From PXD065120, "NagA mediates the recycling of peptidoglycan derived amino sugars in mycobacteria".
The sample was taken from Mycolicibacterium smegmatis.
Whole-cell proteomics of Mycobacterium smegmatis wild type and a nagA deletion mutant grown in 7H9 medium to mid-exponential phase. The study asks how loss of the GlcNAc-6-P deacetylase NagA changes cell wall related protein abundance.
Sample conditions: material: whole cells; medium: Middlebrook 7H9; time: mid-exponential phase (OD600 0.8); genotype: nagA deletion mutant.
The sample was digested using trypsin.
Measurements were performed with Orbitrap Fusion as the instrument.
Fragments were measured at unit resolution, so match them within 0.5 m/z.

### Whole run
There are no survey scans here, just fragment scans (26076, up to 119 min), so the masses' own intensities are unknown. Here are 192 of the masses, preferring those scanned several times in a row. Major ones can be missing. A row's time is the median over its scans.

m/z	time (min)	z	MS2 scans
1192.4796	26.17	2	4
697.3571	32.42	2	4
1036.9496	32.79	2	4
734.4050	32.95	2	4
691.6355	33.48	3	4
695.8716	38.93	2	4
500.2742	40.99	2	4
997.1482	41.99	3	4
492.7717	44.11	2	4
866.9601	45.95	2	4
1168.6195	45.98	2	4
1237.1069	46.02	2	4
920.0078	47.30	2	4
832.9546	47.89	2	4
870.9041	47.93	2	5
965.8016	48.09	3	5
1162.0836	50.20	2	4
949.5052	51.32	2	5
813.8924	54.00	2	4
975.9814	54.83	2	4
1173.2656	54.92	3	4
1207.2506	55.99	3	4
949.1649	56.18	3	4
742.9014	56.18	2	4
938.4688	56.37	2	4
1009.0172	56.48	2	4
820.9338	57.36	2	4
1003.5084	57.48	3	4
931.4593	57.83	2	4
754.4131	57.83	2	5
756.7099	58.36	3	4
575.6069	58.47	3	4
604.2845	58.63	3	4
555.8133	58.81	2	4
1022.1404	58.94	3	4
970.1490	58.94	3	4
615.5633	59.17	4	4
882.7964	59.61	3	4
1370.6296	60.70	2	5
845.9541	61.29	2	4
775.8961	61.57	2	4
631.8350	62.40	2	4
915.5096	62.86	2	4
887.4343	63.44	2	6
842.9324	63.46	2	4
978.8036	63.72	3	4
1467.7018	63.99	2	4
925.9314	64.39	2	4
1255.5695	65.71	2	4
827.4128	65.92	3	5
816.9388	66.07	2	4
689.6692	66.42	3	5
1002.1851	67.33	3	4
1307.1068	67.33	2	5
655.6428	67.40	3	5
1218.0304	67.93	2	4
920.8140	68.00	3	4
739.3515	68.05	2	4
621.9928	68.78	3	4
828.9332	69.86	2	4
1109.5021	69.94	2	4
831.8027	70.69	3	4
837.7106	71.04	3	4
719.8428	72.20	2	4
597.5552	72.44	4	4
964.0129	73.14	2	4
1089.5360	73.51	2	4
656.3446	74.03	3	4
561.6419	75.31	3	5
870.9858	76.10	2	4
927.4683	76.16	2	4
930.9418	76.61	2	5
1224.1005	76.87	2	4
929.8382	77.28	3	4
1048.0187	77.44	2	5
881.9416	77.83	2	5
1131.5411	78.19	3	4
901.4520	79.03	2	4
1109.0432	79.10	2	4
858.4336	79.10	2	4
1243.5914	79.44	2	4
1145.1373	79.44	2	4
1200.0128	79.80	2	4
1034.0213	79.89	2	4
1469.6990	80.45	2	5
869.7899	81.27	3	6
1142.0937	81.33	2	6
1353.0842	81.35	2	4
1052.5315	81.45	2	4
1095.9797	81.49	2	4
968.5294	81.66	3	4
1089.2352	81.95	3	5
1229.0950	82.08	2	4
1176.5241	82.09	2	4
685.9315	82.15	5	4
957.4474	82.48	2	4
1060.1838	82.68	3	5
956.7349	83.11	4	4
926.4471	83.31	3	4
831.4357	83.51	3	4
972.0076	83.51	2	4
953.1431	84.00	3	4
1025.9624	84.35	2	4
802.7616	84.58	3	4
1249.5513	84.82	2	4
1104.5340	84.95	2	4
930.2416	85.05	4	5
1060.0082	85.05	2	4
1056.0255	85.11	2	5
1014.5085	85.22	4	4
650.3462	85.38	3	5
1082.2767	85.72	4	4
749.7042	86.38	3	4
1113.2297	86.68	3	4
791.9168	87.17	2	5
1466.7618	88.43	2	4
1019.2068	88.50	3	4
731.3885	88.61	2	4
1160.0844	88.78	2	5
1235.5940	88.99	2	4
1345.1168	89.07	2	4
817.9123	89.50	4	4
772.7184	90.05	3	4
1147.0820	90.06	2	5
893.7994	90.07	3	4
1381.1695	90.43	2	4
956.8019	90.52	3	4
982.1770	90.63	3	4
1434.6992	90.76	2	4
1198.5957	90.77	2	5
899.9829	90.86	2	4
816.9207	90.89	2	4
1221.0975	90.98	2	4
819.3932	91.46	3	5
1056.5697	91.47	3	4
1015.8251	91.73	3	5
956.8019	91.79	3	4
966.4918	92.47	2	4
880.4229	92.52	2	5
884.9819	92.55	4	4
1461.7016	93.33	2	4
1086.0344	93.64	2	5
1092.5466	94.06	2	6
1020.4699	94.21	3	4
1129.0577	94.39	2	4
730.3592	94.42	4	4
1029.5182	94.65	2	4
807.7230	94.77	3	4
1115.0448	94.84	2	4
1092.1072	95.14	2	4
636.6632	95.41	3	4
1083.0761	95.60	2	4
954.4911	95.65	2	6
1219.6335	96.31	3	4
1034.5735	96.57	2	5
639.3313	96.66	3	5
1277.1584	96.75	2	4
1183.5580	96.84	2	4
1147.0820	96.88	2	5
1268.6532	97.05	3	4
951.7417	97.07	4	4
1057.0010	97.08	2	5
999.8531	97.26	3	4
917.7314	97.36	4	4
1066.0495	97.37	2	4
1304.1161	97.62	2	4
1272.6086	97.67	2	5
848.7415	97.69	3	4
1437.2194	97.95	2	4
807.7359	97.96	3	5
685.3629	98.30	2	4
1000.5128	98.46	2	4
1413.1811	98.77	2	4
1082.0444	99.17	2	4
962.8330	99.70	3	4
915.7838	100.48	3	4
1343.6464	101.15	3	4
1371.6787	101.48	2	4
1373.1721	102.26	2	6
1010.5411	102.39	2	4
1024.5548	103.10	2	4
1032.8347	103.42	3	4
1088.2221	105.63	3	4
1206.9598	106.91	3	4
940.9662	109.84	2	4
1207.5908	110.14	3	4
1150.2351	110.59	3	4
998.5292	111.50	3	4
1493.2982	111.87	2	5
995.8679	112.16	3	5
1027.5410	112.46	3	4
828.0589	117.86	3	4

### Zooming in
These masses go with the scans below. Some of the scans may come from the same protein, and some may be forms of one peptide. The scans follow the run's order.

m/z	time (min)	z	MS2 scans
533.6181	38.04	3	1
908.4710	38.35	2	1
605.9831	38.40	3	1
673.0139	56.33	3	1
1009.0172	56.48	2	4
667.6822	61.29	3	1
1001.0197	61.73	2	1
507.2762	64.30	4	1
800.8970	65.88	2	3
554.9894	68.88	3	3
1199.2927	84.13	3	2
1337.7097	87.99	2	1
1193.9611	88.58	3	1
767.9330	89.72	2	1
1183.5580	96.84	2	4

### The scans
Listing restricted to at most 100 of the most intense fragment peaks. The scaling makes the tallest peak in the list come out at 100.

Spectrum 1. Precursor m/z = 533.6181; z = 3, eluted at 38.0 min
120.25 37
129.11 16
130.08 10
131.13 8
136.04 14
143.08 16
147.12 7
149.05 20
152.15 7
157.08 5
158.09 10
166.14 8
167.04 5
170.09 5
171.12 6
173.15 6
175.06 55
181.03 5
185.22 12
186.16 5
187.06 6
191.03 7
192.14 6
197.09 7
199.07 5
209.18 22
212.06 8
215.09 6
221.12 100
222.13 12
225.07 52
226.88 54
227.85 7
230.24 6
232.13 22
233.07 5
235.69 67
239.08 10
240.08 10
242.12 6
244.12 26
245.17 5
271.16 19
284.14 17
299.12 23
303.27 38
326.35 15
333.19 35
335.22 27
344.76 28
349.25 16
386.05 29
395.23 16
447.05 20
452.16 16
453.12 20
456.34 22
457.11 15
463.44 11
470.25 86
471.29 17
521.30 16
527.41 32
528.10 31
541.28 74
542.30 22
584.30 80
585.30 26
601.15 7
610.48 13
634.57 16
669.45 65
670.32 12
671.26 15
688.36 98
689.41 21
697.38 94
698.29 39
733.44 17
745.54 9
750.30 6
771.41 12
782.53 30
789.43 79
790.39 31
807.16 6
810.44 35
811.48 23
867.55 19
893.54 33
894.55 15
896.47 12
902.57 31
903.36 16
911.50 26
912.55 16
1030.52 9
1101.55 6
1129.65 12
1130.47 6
Rank 1: SRPGEGILTFAHTGR
Match probability: 99%
Source protein: MaoC-like dehydratase (MSMEI_4597, I7FQM4)
Marked peaks:
- y1, 175.06
- y2, 232.13
- y3, 333.19
- y4, 470.25
- y4²⁺, 235.69
- y5, 541.28
- y5²⁺, 271.16
- y6, 688.36
- y6²⁺, 344.76
- y7, 789.43
- y7²⁺, 395.23
- y8, 902.57
- b2, 244.12
- b3²⁺, 171.12
- b6, 584.30
- b7, 697.38
- b7²⁺, 349.25
- b8, 810.44
- b9, 911.50
- b9²⁺, 456.34
- b11, 1129.65
- y1-H2O, 157.08
- y1-NH3, 158.09
- y2-NH3, 215.09
- y7-H2O, 771.41
- y8²⁺ or y4-H2O, 452.16
- immonium F, 120.25
- y4 iso1, 471.29
- y5 iso1, 542.30
- b6 iso1, 585.30
- y6 iso1, 689.41
- b7 iso1, 698.29
- y7 iso1, 790.39
- b8 iso1, 811.48
- b9 iso1, 912.55
- b11 iso1, 1130.47

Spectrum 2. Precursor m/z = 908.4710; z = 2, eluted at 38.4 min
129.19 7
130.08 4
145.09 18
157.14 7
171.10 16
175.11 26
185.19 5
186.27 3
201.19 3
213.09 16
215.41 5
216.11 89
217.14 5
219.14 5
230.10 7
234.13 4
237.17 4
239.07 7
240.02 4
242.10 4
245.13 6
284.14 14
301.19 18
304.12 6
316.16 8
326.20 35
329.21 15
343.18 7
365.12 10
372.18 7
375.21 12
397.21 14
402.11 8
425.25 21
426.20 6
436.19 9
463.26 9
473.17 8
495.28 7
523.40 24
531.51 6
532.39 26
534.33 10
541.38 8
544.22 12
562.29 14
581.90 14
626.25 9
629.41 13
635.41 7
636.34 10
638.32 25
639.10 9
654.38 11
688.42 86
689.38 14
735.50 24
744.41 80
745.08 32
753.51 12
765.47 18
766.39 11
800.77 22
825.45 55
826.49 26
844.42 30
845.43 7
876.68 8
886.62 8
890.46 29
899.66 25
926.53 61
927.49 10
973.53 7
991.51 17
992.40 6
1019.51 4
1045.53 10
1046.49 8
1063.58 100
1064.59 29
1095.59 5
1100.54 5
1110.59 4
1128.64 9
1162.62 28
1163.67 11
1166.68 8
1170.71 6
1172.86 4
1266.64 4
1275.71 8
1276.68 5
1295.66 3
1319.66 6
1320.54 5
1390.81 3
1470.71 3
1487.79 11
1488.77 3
Rank 1: SGALPDLVHTHPSETVR
Match probability: 99%
Source protein: Cystathionine beta-synthase (MSMEG_5270, A0R2X8)
Marked peaks:
- y1, 175.11
- y3, 375.21
- y6, 688.42
- y7, 825.45
- y8, 926.53
- y9, 1063.58
- y9²⁺, 532.39
- y10, 1162.62
- y10²⁺, 581.90
- y11, 1275.71
- y11²⁺, 638.32
- y12, 1390.81
- y13, 1487.79
- y13²⁺, 744.41
- b2, 145.09
- b3, 216.11
- b4, 329.21
- b6, 541.38
- b7, 654.38
- b8, 753.51
- b9, 890.46
- b10, 991.51
- b11, 1128.64
- y1-H2O, 157.14
- y9-H2O, 1045.53
- y11-H2O²⁺, 629.41
- y13-NH3, 1470.71
- b7-H2O, 636.34
- b10-H2O, 973.53
- b11-H2O, 1110.59
- b13-NH3, 1295.66
- a4, 301.19
- y9-H2O²⁺ or b6-H2O, 523.40
- b8-H2O or y13-H2O²⁺, 735.50
- prec-H2O²⁺, 899.66
- y6 iso1, 689.38
- y7 iso1, 826.49
- y8 iso1, 927.49
- b10 iso1, 992.40
- y9 iso1, 1064.59
- y10 iso1, 1163.67
- y11 iso1, 1276.68
- y13 iso1, 1488.77

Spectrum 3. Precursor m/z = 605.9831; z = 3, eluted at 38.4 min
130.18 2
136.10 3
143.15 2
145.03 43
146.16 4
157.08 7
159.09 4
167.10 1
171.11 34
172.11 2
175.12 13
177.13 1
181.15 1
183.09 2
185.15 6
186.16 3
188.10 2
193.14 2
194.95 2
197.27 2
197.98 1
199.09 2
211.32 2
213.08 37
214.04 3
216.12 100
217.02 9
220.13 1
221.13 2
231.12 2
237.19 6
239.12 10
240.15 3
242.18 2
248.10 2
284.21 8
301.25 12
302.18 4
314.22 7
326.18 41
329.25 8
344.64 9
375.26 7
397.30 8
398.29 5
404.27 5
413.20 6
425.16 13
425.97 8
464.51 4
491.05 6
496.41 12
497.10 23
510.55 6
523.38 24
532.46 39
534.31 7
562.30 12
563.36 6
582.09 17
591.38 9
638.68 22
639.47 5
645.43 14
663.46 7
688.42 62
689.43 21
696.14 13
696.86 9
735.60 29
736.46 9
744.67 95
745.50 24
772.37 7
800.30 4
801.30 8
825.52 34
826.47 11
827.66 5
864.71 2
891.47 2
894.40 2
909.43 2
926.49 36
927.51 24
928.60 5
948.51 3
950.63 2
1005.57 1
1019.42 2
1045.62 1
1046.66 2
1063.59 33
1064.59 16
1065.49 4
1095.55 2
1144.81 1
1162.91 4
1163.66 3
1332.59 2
The same neutral mass as scan 2, in a different charge state and at about the same time. Shared peaks include scan 2's y6, y7, y8, y9, y9²⁺, y10²⁺, y11²⁺ and y13²⁺.
Rank 1: SGALPDLVHTHPSETVR
Match probability: 99%
Source protein: Cystathionine beta-synthase (MSMEG_5270, A0R2X8)
Marked peaks:
- y1, 175.12
- y3, 375.26
- y5, 591.38
- y6, 688.42
- y6²⁺, 344.64
- y7, 825.52
- y7²⁺, 413.20
- y8, 926.49
- y9, 1063.59
- y9²⁺, 532.46
- y10²⁺, 582.09
- y11²⁺, 638.68
- y12²⁺, 696.14
- y13²⁺, 744.67
- y14²⁺, 801.30
- b2, 145.03
- b3, 216.12
- b4, 329.25
- b10²⁺, 496.41
- y1-H2O, 157.08
- y8-NH3, 909.43
- y13-H2O²⁺, 735.60
- a4, 301.25
- y9-H2O²⁺ or b6-H2O, 523.38
- y6 iso1, 689.43
- y7 iso1, 826.47
- y8 iso1, 927.51
- y9 iso1, 1064.59

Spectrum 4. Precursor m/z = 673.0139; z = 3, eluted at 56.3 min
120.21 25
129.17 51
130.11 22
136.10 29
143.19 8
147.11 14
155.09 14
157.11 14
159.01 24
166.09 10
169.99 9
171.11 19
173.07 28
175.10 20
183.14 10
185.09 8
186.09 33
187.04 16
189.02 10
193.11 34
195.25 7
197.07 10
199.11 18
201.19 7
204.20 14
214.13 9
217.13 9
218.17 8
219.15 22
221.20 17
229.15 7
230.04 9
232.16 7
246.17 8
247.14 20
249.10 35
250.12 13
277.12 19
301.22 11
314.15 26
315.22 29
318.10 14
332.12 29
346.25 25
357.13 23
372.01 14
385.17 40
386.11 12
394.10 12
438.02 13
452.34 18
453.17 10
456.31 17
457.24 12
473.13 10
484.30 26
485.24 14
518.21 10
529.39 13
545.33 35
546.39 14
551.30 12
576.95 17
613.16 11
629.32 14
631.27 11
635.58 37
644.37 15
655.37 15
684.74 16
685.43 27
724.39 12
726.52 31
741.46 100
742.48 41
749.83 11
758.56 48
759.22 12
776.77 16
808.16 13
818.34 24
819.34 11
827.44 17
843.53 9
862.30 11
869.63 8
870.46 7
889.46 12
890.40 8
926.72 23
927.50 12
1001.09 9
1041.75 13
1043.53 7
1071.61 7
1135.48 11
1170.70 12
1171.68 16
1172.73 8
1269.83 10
Rank 1: ESDAVM(ox)VVEDGKPVGVLTR
Match probability: 99%
Source protein: Cystathionine beta-synthase (MSMEG_5270, A0R2X8)
Marked peaks:
- y1, 175.10
- y3²⁺, 195.25
- y5, 545.33
- y6, 644.37
- y7, 741.46
- y8, 869.63
- y9, 926.72
- y10, 1041.75
- y11, 1170.70
- y12, 1269.83
- y12²⁺, 635.58
- y14²⁺, 758.56
- y15²⁺, 808.16
- y16²⁺, 843.53
- b2, 217.13
- b3, 332.12
- y1-H2O, 157.11
- b2-H2O, 199.11
- b3-H2O, 314.15
- b5-H2O, 484.30
- b6-H2O, 631.27
- a2, 189.02
- b4-H2O or y11-H2O³⁺, 385.17
- y7 iso1, 742.48

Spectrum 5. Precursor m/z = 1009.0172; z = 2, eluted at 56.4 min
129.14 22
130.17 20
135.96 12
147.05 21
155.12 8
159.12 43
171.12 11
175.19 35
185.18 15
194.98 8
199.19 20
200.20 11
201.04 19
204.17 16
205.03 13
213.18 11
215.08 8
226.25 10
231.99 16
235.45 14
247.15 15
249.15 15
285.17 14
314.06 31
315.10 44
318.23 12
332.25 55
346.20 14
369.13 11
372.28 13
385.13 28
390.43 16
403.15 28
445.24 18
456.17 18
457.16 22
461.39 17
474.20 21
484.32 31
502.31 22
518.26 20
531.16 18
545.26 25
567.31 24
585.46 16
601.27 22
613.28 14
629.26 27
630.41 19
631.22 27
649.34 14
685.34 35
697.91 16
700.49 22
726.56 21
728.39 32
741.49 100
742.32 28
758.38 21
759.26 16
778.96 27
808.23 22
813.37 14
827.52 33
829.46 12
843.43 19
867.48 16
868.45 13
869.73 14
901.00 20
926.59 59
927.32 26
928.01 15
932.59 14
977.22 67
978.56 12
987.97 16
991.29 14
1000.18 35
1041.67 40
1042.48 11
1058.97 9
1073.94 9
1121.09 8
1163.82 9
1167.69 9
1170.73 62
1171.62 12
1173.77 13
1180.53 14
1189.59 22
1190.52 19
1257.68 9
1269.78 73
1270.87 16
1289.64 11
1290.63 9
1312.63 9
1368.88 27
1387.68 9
Same neutral mass as scan 4, at another charge and at about the same time. Shared peaks include scan 4's y5, y7, y8, y9, y10, y11, y12 and y15²⁺.
Rank 1: ESDAVM(ox)VVEDGKPVGVLTR
Match probability: 99%
Source protein: Cystathionine beta-synthase (MSMEG_5270, A0R2X8)
Marked peaks:
- y1, 175.19
- y5, 545.26
- y7, 741.49
- y8, 869.73
- y9, 926.59
- y10, 1041.67
- y11, 1170.73
- y12, 1269.78
- y13, 1368.88
- y13²⁺, 685.34
- y15²⁺, 808.23
- y17²⁺, 901.00
- b3, 332.25
- b4, 403.15
- b5, 502.31
- b6, 649.34
- y3-NH3, 372.28
- b2-H2O, 199.19
- b3-H2O, 314.06
- b4-H2O, 385.13
- b5-H2O, 484.32
- b6-H2O, 631.22
- b8-H2O, 829.46
- a5, 474.20
- prec-H2O²⁺, 1000.18
- y7 iso1, 742.32
- y10 iso1, 1042.48
- y11 iso1, 1171.62
- y12 iso1, 1270.87

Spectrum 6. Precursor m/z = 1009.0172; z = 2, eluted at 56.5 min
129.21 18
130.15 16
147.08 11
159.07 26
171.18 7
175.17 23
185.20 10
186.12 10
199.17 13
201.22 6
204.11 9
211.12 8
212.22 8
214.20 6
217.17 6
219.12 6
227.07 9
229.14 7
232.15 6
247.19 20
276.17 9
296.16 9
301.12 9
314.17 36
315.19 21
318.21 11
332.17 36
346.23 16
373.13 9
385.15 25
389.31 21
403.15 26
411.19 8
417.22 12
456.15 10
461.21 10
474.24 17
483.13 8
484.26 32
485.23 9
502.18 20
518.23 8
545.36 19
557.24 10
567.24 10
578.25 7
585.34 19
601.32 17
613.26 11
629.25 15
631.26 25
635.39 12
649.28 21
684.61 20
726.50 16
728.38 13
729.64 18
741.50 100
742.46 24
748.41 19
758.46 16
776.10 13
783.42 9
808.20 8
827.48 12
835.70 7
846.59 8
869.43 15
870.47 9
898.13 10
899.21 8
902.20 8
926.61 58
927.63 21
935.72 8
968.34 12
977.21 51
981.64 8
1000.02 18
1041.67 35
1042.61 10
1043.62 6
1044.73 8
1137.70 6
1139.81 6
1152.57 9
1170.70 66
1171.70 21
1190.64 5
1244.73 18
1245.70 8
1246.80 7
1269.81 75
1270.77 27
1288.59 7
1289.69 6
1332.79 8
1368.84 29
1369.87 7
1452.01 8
The same precursor as scan 5 and at about the same time. Shared peaks include scan 5's y5, y7, y9, y10, y11, y12, y13 and y15²⁺.
Rank 1: ESDAVM(ox)VVEDGKPVGVLTR
Match probability: 99%
Source protein: Cystathionine beta-synthase (MSMEG_5270, A0R2X8)
Marked peaks:
- y1, 175.17
- y2, 276.17
- y3, 389.31
- y5, 545.36
- y7, 741.50
- y9, 926.61
- y10, 1041.67
- y11, 1170.70
- y12, 1269.81
- y12²⁺, 635.39
- y13, 1368.84
- y14²⁺, 758.46
- y15²⁺, 808.20
- b2, 217.17
- b3, 332.17
- b4, 403.15
- b5, 502.18
- b6, 649.28
- b7, 748.41
- y18-H2O²⁺, 935.72
- b2-H2O, 199.17
- b3-H2O, 314.17
- b4-H2O, 385.15
- b5-H2O, 484.26
- b6-H2O, 631.26
- a5, 474.24
- prec-H2O²⁺, 1000.02
- b5-H2O iso1, 485.23
- y7 iso1, 742.46
- y9 iso1, 927.63
- y10 iso1, 1042.61
- y11 iso1, 1171.70
- y12 iso1, 1270.77
- y13 iso1, 1369.87

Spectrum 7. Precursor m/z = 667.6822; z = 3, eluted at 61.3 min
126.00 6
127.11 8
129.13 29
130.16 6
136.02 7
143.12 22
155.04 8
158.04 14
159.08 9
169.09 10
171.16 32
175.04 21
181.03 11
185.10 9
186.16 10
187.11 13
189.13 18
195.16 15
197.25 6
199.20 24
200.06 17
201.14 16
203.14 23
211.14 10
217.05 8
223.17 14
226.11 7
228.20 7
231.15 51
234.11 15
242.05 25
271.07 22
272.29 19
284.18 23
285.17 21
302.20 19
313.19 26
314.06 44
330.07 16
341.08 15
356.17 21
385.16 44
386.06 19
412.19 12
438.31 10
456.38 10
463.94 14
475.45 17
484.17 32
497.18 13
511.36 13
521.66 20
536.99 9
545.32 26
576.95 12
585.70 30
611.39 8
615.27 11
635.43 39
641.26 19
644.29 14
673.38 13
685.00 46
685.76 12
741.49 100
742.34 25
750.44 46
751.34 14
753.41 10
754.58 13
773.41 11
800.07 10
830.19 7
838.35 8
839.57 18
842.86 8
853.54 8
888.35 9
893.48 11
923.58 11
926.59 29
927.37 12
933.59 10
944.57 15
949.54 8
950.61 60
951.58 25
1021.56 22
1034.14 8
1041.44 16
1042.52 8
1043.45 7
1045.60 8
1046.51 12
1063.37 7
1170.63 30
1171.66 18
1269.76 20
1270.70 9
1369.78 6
Compared with scan 5, this peptide measures about 16.00 Da lighter. Shared peaks include that scan's y1, y5, y7, y9, y10, y11, y12 and y13²⁺. Moved by the same mass, divided by the ion's charge: scan 5's y15²⁺ to 800.07.
Rank 1: ESDAVMVVEDGKPVGVLTR
Match probability: 99%
Source protein: Cystathionine beta-synthase (MSMEG_5270, A0R2X8)
Marked peaks:
- y1, 175.04
- y3²⁺, 195.16
- y5, 545.32
- y6, 644.29
- y7, 741.49
- y9, 926.59
- y9²⁺, 463.94
- y10, 1041.44
- y10²⁺, 521.66
- y11, 1170.63
- y11²⁺, 585.70
- y12, 1269.76
- y12²⁺, 635.43
- y13²⁺, 685.00
- y14²⁺, 750.44
- y15²⁺, 800.07
- b2, 217.05
- b3-H2O, 314.06
- b5-H2O, 484.17
- b6-H2O, 615.27
- a2, 189.13
- b4-H2O or y11-H2O³⁺, 385.16
- y7 iso1, 742.34
- y10 iso1, 1042.52
- y11 iso1, 1171.66
- y12 iso1, 1270.70

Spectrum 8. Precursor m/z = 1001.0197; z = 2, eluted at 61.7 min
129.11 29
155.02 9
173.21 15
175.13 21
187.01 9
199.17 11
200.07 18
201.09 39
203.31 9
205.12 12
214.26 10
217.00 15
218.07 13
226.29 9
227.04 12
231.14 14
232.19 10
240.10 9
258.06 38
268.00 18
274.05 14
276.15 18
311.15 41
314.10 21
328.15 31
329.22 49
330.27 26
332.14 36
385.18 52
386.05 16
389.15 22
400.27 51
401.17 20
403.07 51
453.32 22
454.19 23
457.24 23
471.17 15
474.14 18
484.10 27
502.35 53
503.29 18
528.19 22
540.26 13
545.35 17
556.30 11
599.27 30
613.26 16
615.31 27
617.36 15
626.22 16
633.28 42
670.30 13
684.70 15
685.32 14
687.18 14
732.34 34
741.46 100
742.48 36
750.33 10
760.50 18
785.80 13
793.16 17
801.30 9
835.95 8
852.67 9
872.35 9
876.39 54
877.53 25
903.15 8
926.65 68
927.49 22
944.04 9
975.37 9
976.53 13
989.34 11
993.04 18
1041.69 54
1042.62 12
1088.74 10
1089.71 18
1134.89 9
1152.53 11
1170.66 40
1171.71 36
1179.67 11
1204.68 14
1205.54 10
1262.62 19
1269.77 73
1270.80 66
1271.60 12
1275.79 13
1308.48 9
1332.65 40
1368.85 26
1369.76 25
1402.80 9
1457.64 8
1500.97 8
The same neutral mass as scan 7, at another charge and at about the same time. Recurring here: that scan's b2, y1, y5, y7, y9, y10, y11 and y12.
Rank 1: ESDAVMVVEDGKPVGVLTR
Match probability: 99%
Source protein: Cystathionine beta-synthase (MSMEG_5270, A0R2X8)
Marked peaks:
- y1, 175.13
- y2, 276.15
- y3, 389.15
- y5, 545.35
- y7, 741.46
- y9, 926.65
- y10, 1041.69
- y11, 1170.66
- y12, 1269.77
- y13, 1368.85
- b2, 217.00
- b3, 332.14
- b4, 403.07
- b5, 502.35
- b6, 633.28
- b7, 732.34
- b2-H2O, 199.17
- b3-H2O, 314.10
- b4-H2O, 385.18
- b6-H2O, 615.31
- b4-H2O iso1, 386.05
- b5 iso1, 503.29
- y7 iso1, 742.48
- y9 iso1, 927.49
- y10 iso1, 1042.62
- y11 iso1, 1171.71
- y12 iso1, 1270.80
- y13 iso1, 1369.76

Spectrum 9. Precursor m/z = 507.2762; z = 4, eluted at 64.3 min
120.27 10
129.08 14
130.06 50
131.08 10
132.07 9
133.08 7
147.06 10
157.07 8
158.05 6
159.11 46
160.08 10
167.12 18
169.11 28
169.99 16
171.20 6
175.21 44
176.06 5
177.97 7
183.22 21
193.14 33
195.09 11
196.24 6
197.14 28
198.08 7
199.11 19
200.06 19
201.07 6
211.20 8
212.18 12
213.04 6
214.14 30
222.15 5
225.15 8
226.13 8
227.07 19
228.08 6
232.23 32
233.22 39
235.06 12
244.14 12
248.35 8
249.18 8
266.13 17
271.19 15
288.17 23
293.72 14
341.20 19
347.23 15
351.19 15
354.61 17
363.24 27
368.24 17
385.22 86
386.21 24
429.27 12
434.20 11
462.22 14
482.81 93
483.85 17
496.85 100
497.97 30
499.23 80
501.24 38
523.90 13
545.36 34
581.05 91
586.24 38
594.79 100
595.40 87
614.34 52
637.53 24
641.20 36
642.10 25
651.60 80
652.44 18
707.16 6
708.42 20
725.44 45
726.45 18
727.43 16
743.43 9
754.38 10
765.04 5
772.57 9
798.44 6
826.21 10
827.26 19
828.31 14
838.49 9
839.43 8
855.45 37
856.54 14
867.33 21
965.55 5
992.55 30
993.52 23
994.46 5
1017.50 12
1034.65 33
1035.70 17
Rank 1: DRDGGLLAGHPVIPENPLR
Match probability: 99%
Source protein: Choloylglycine hydrolase, putative (MSMEG_5454, A0R3F5)
Marked peaks:
- y1, 175.21
- y2, 288.17
- y3, 385.22
- y3²⁺, 193.14
- y4, 499.23
- y6, 725.44
- y6²⁺, 363.24
- y7, 838.49
- y9, 1034.65
- y13²⁺, 707.16
- b5, 501.24
- b6, 614.34
- b8, 798.44
- b9, 855.45
- b10, 992.55
- b10²⁺, 496.85
- b11²⁺, 545.36
- b12²⁺, 594.79
- b13²⁺, 651.60
- y1-H2O, 157.07
- y2-NH3, 271.19
- y3-NH3, 368.24
- y6-NH3, 708.42
- a2, 244.14
- y3 iso1, 386.21
- y6 iso1, 726.45
- b9 iso1, 856.54
- b10 iso1, 993.52
- y9 iso1, 1035.70

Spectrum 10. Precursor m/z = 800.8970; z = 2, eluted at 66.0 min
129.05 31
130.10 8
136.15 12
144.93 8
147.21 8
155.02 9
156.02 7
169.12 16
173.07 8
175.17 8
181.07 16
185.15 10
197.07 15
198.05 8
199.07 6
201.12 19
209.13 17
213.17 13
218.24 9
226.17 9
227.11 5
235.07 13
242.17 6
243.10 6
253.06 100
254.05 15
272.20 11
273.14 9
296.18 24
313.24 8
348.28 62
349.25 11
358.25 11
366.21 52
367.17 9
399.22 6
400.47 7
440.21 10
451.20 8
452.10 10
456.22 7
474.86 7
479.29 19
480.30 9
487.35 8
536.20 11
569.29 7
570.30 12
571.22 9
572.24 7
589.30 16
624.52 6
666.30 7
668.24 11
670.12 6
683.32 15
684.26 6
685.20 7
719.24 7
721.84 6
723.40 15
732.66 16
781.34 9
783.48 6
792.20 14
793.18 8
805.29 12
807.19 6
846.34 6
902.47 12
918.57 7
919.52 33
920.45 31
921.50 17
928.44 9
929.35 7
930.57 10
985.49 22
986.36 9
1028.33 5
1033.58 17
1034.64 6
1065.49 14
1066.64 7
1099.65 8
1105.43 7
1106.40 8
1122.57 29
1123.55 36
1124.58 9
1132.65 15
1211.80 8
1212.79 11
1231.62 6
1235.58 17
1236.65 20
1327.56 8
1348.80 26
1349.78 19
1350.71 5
Rank 1: HDLLGFLSEGGYRH
Match probability: 99%
Source protein: Cystathionine beta-synthase (MSMEG_5270, A0R2X8)
Marked peaks:
- y5, 589.30
- y7, 805.29
- y8, 918.57
- y9, 1065.49
- y10, 1122.57
- y11, 1235.58
- y12, 1348.80
- y13²⁺, 732.66
- b2, 253.06
- b3, 366.21
- b4, 479.29
- b5, 536.20
- b6, 683.32
- b2-H2O, 235.07
- b3-H2O, 348.28
- b13²⁺ or y13-H2O²⁺, 723.40
- prec-H2O²⁺, 792.20
- immonium Y, 136.15
- b3 iso1, 367.17
- b6 iso1, 684.26
- y9 iso1, 1066.64
- y12 iso1, 1349.78

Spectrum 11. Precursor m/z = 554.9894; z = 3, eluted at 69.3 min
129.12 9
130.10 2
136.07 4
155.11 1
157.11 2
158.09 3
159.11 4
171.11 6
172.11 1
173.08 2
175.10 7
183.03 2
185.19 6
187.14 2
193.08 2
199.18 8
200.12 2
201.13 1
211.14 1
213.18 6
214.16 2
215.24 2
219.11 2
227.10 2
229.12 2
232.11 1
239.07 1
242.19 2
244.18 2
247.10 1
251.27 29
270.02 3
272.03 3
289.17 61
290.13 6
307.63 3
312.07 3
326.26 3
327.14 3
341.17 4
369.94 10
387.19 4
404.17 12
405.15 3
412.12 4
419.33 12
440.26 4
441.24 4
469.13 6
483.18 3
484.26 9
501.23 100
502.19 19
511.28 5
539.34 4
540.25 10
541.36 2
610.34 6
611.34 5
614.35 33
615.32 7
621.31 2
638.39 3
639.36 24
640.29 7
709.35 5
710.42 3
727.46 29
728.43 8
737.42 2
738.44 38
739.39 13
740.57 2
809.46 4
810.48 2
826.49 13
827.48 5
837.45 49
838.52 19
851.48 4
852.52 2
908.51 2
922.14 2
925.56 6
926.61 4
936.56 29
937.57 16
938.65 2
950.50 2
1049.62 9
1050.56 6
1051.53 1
Rank 1: KAGPDAVVVVLLPDGGR
Match probability: 99%
Source protein: Cystathionine beta-synthase (MSMEG_5270, A0R2X8)
Marked peaks:
- y1, 175.10
- y3, 289.17
- y4, 404.17
- y5, 501.23
- y5²⁺, 251.27
- y6, 614.35
- y6²⁺, 307.63
- y7, 727.46
- y8, 826.49
- y9, 925.56
- b3²⁺, 129.12
- b6, 540.25
- b7, 639.36
- b8, 738.44
- b8²⁺, 369.94
- b9, 837.45
- b9²⁺, 419.33
- b10, 936.56
- b11, 1049.62
- y1-NH3, 158.09
- y4-NH3, 387.19
- y5-NH3, 484.26
- a4, 326.26
- y4 iso1, 405.15
- y5 iso1, 502.19
- b6 iso1, 541.36
- y6 iso1, 615.32
- b7 iso1, 640.29
- y7 iso1, 728.43
- b8 iso1, 739.39
- y8 iso1, 827.48
- b9 iso1, 838.52
- y9 iso1, 926.61
- b10 iso1, 937.57
- b11 iso1, 1050.56

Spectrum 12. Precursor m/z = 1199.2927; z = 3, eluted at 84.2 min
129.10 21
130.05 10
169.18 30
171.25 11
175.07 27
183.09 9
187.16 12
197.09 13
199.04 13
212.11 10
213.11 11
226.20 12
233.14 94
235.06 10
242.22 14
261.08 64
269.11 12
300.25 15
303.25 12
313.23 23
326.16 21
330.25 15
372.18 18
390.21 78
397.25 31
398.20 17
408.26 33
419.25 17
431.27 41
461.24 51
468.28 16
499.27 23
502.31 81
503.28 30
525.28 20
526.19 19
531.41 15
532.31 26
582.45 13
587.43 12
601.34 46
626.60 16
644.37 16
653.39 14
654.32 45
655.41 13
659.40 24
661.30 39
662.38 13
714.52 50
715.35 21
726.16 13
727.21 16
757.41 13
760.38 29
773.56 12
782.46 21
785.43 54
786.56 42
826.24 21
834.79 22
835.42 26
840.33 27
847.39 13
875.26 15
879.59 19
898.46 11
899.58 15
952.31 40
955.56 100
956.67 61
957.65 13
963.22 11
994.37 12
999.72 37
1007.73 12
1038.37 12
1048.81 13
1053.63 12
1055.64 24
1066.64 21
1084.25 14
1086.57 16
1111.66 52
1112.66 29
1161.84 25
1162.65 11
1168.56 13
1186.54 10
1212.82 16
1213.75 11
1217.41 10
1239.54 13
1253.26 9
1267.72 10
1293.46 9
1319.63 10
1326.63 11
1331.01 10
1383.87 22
Rank 1: M(ox)IEAAEVSGELKPGGTIVEPTSGNTGVGLALVAQQR
Match probability: 99%
Source protein: Cystathionine beta-synthase (MSMEG_5270, A0R2X8)
Marked peaks:
- y1, 175.07
- y2, 303.25
- y3, 431.27
- y4, 502.31
- y5, 601.34
- y6, 714.52
- y7, 785.43
- y9, 955.56
- y11, 1111.66
- y12, 1212.82
- y13, 1326.63
- y14, 1383.87
- y18²⁺, 899.58
- y24²⁺, 1161.84
- b2, 261.08
- b3, 390.21
- b4, 461.24
- b5, 532.31
- b6, 661.30
- b7, 760.38
- b8, 847.39
- b3-H2O, 372.18
- a2, 233.14
- y8 or y27³⁺, 898.46
- y4 iso1, 503.28
- b6 iso1, 662.38
- y6 iso1, 715.35
- y9 iso1, 956.67
- y11 iso1, 1112.66
- y12 iso1, 1213.75

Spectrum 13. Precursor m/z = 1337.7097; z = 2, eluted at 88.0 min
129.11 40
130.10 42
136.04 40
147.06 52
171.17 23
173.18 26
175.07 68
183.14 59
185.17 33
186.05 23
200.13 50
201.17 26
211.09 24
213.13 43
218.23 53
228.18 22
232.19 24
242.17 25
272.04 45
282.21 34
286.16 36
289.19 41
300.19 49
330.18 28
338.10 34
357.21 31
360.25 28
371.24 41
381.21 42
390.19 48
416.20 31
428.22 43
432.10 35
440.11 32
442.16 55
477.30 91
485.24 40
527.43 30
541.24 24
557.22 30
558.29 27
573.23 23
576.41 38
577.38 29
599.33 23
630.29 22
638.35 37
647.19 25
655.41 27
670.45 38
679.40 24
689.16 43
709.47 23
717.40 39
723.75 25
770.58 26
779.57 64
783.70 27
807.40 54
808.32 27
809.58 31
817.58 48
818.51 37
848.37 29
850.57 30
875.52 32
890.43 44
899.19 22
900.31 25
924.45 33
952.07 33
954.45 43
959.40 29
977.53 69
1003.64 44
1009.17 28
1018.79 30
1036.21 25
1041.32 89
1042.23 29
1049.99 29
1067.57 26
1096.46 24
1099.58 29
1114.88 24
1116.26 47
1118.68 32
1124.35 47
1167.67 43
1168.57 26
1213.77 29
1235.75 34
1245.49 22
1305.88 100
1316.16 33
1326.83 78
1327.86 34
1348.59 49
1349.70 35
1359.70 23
Rank 1: LADAVAEHM(ox)SPPLPLIGAGELVSTAAK
Match probability: 99%
Source protein: Cystathionine beta-synthase (MSMEG_5270, A0R2X8)
Marked peaks:
- y1, 147.06
- y2, 218.23
- y3, 289.19
- y4, 390.19
- y5, 477.30
- y6, 576.41
- y9, 875.52
- y11, 1003.64
- y14, 1326.83
- y17²⁺, 817.58
- y21²⁺, 1067.57
- b2, 185.17
- b3, 300.19
- b4, 371.24
- b6, 541.24
- b7, 670.45
- b8, 807.40
- b9, 954.45
- b10, 1041.32
- b12, 1235.75
- b13, 1348.59
- y1-H2O, 129.11
- y2-H2O, 200.13
- b3-H2O, 282.21
- a3, 272.04
- y12-NH3 or b22²⁺, 1099.58
- b8 iso1, 808.32
- b10 iso1, 1042.23
- y14 iso1, 1327.86
- b13 iso1, 1349.70

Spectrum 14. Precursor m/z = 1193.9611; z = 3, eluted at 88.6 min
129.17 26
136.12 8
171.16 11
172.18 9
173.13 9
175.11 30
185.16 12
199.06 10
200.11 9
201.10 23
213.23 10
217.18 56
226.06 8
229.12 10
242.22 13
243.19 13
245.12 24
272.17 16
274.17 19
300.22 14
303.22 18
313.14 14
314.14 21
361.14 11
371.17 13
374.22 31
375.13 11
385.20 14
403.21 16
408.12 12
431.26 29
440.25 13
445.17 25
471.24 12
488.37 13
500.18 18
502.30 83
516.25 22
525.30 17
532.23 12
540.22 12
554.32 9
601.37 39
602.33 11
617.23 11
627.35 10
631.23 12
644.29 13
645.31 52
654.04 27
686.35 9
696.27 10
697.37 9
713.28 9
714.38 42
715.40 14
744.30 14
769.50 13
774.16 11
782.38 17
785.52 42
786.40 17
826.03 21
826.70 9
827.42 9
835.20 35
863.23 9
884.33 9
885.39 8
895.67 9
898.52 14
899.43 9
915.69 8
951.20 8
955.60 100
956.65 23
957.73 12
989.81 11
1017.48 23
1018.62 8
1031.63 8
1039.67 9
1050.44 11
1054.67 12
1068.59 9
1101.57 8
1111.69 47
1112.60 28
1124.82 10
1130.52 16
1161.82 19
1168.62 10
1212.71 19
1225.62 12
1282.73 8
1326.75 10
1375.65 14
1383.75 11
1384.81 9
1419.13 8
Compared with scan 12, the neutral mass is about 15.99 Da lighter. Recurring here: scan 12's y6, y7, y9, y11, y12, y13, y14 and y24²⁺. Moved by the same mass: scan 12's b2 to 245.12, b3 to 374.22, b4 to 445.17, b5 to 516.25, b6 to 645.31.
Rank 1: MIEAAEVSGELKPGGTIVEPTSGNTGVGLALVAQQR
Match probability: 99%
Source protein: Cystathionine beta-synthase (MSMEG_5270, A0R2X8)
Marked peaks:
- y1, 175.11
- y2, 303.22
- y3, 431.26
- y4, 502.30
- y5, 601.37
- y6, 714.38
- y7, 785.52
- y8, 898.52
- y9, 955.60
- y10, 1054.67
- y11, 1111.69
- y12, 1212.71
- y13, 1326.75
- y14, 1383.75
- y17²⁺, 835.20
- y24²⁺, 1161.82
- y25²⁺, 1225.62
- y29²⁺, 1419.13
- b2, 245.12
- b3, 374.22
- b4, 445.17
- b5, 516.25
- b6, 645.31
- b7, 744.30
- b10, 1017.48
- b11, 1130.52
- a2, 217.18
- b3 iso1, 375.13
- y5 iso1, 602.33
- y6 iso1, 715.40
- y7 iso1, 786.40
- b10 iso1, 1018.62
- y11 iso1, 1112.60
- y14 iso1, 1384.81

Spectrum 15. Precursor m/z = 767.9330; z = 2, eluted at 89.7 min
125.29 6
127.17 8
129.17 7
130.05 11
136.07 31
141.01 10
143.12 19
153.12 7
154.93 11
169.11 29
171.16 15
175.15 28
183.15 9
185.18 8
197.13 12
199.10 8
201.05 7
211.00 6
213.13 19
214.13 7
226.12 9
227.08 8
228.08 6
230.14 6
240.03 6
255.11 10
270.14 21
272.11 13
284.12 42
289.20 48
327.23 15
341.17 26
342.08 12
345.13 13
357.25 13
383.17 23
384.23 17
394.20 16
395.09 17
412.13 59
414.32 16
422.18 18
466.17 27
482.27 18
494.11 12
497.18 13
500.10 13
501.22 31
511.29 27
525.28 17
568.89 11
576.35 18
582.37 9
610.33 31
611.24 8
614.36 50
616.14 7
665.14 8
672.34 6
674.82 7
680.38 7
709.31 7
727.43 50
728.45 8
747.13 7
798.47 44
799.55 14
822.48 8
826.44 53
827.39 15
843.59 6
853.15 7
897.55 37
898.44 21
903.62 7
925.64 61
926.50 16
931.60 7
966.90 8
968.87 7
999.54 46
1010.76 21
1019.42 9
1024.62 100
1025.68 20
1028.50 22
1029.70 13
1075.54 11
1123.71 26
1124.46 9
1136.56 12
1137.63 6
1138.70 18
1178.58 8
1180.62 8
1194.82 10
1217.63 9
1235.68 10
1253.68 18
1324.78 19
Compared with scan 11, this peptide measures about 128.09 Da lighter. The peaks in common include that scan's y1, y3, y5, y6, y7, y8 and y9. Moved by the same mass: scan 11's b6 to 412.13 (b5 here), b7 to 511.29 (b6 here), b8 to 610.33 (b7 here).
Rank 1: AGPDAVVVVLLPDGGR
Match probability: 99%
Source protein: Cystathionine beta-synthase (MSMEG_5270, A0R2X8)
Marked peaks:
- y1, 175.15
- y3, 289.20
- y5, 501.22
- y6, 614.36
- y7, 727.43
- y8, 826.44
- y9, 925.64
- y10, 1024.62
- y11, 1123.71
- y12, 1194.82
- b2, 129.17
- b3, 226.12
- b4, 341.17
- b5, 412.13
- b6, 511.29
- b7, 610.33
- b5-H2O, 394.20
- b10-H2O, 903.62
- a7, 582.37
- b7 iso1, 611.24
- y7 iso1, 728.45
- y8 iso1, 827.39
- y9 iso1, 926.50
- y10 iso1, 1025.68

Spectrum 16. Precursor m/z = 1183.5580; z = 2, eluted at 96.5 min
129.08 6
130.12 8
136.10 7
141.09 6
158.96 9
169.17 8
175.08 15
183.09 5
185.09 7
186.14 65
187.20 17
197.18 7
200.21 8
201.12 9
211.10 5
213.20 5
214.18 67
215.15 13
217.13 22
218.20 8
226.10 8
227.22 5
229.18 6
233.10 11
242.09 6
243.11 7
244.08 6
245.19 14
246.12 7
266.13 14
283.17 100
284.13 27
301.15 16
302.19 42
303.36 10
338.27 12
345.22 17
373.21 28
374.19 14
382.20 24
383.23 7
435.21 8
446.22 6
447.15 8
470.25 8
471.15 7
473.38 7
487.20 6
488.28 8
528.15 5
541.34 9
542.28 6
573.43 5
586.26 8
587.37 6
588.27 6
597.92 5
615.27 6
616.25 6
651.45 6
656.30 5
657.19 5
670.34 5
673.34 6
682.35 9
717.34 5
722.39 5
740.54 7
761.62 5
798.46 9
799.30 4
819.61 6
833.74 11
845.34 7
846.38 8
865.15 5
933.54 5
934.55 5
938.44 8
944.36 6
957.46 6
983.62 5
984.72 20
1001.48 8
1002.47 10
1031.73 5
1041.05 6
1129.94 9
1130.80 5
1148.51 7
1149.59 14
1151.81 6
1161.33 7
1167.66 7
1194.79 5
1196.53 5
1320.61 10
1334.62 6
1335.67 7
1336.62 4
Rank 1: NVSVPFGAPYGEFGVYNTEYR
Match probability: 99%
Source protein: Choloylglycine hydrolase, putative (MSMEG_5454, A0R3F5)
Marked peaks:
- y1, 175.08
- y2, 338.27
- y5, 682.35
- y6, 845.34
- y7, 944.36
- y8, 1001.48
- y9, 1148.51
- y11, 1334.62
- y14²⁺, 833.74
- b2, 214.18
- b3, 301.15
- b2-NH3, 197.18
- b3-H2O, 283.17
- b4-H2O, 382.20
- a2, 186.14
- a7, 673.34
- immonium Y, 136.10

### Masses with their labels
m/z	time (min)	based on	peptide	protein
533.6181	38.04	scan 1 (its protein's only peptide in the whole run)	SRPGEGILTFAHTGR	MaoC-like dehydratase (I7FQM4) (rests on one peptide)
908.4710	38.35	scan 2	SGALPDLVHTHPSETVR	Cystathionine beta-synthase (A0R2X8)
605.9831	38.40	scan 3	SGALPDLVHTHPSETVR	Cystathionine beta-synthase (A0R2X8)
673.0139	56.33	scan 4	ESDAVM(ox)VVEDGKPVGVLTR	Cystathionine beta-synthase (A0R2X8)
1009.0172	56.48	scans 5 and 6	ESDAVM(ox)VVEDGKPVGVLTR	Cystathionine beta-synthase (A0R2X8)
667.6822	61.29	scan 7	ESDAVMVVEDGKPVGVLTR	Cystathionine beta-synthase (A0R2X8)
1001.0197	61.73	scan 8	ESDAVMVVEDGKPVGVLTR	Cystathionine beta-synthase (A0R2X8)
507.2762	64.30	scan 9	DRDGGLLAGHPVIPENPLR	Choloylglycine hydrolase, putative (A0R3F5)
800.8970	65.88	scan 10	HDLLGFLSEGGYRH	Cystathionine beta-synthase (A0R2X8)
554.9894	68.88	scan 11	KAGPDAVVVVLLPDGGR	Cystathionine beta-synthase (A0R2X8)
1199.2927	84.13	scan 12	M(ox)IEAAEVSGELKPGGTIVEPTSGNTGVGLALVAQQR	Cystathionine beta-synthase (A0R2X8)
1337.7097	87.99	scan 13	LADAVAEHM(ox)SPPLPLIGAGELVSTAAK	Cystathionine beta-synthase (A0R2X8)
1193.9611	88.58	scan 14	MIEAAEVSGELKPGGTIVEPTSGNTGVGLALVAQQR	Cystathionine beta-synthase (A0R2X8)
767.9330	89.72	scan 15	AGPDAVVVVLLPDGGR	Cystathionine beta-synthase (A0R2X8)
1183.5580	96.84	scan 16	NVSVPFGAPYGEFGVYNTEYR	Choloylglycine hydrolase, putative (A0R3F5)

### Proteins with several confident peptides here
- Scans 2, 3, 4, 5, 6, 7, 8, 10, 11, 12, 13, 14 and 15: 7 peptides of Cystathionine beta-synthase (MSMEG_5270, A0R2X8). These scans cover residues 51-86, 283-299, 337-353, 401-427 and 431-463 of its 463 residues.
- Scans 9 and 16: 2 peptides of Choloylglycine hydrolase, putative (MSMEG_5454, A0R3F5). These scans cover residues 38-56 and 242-262 of its 323 residues.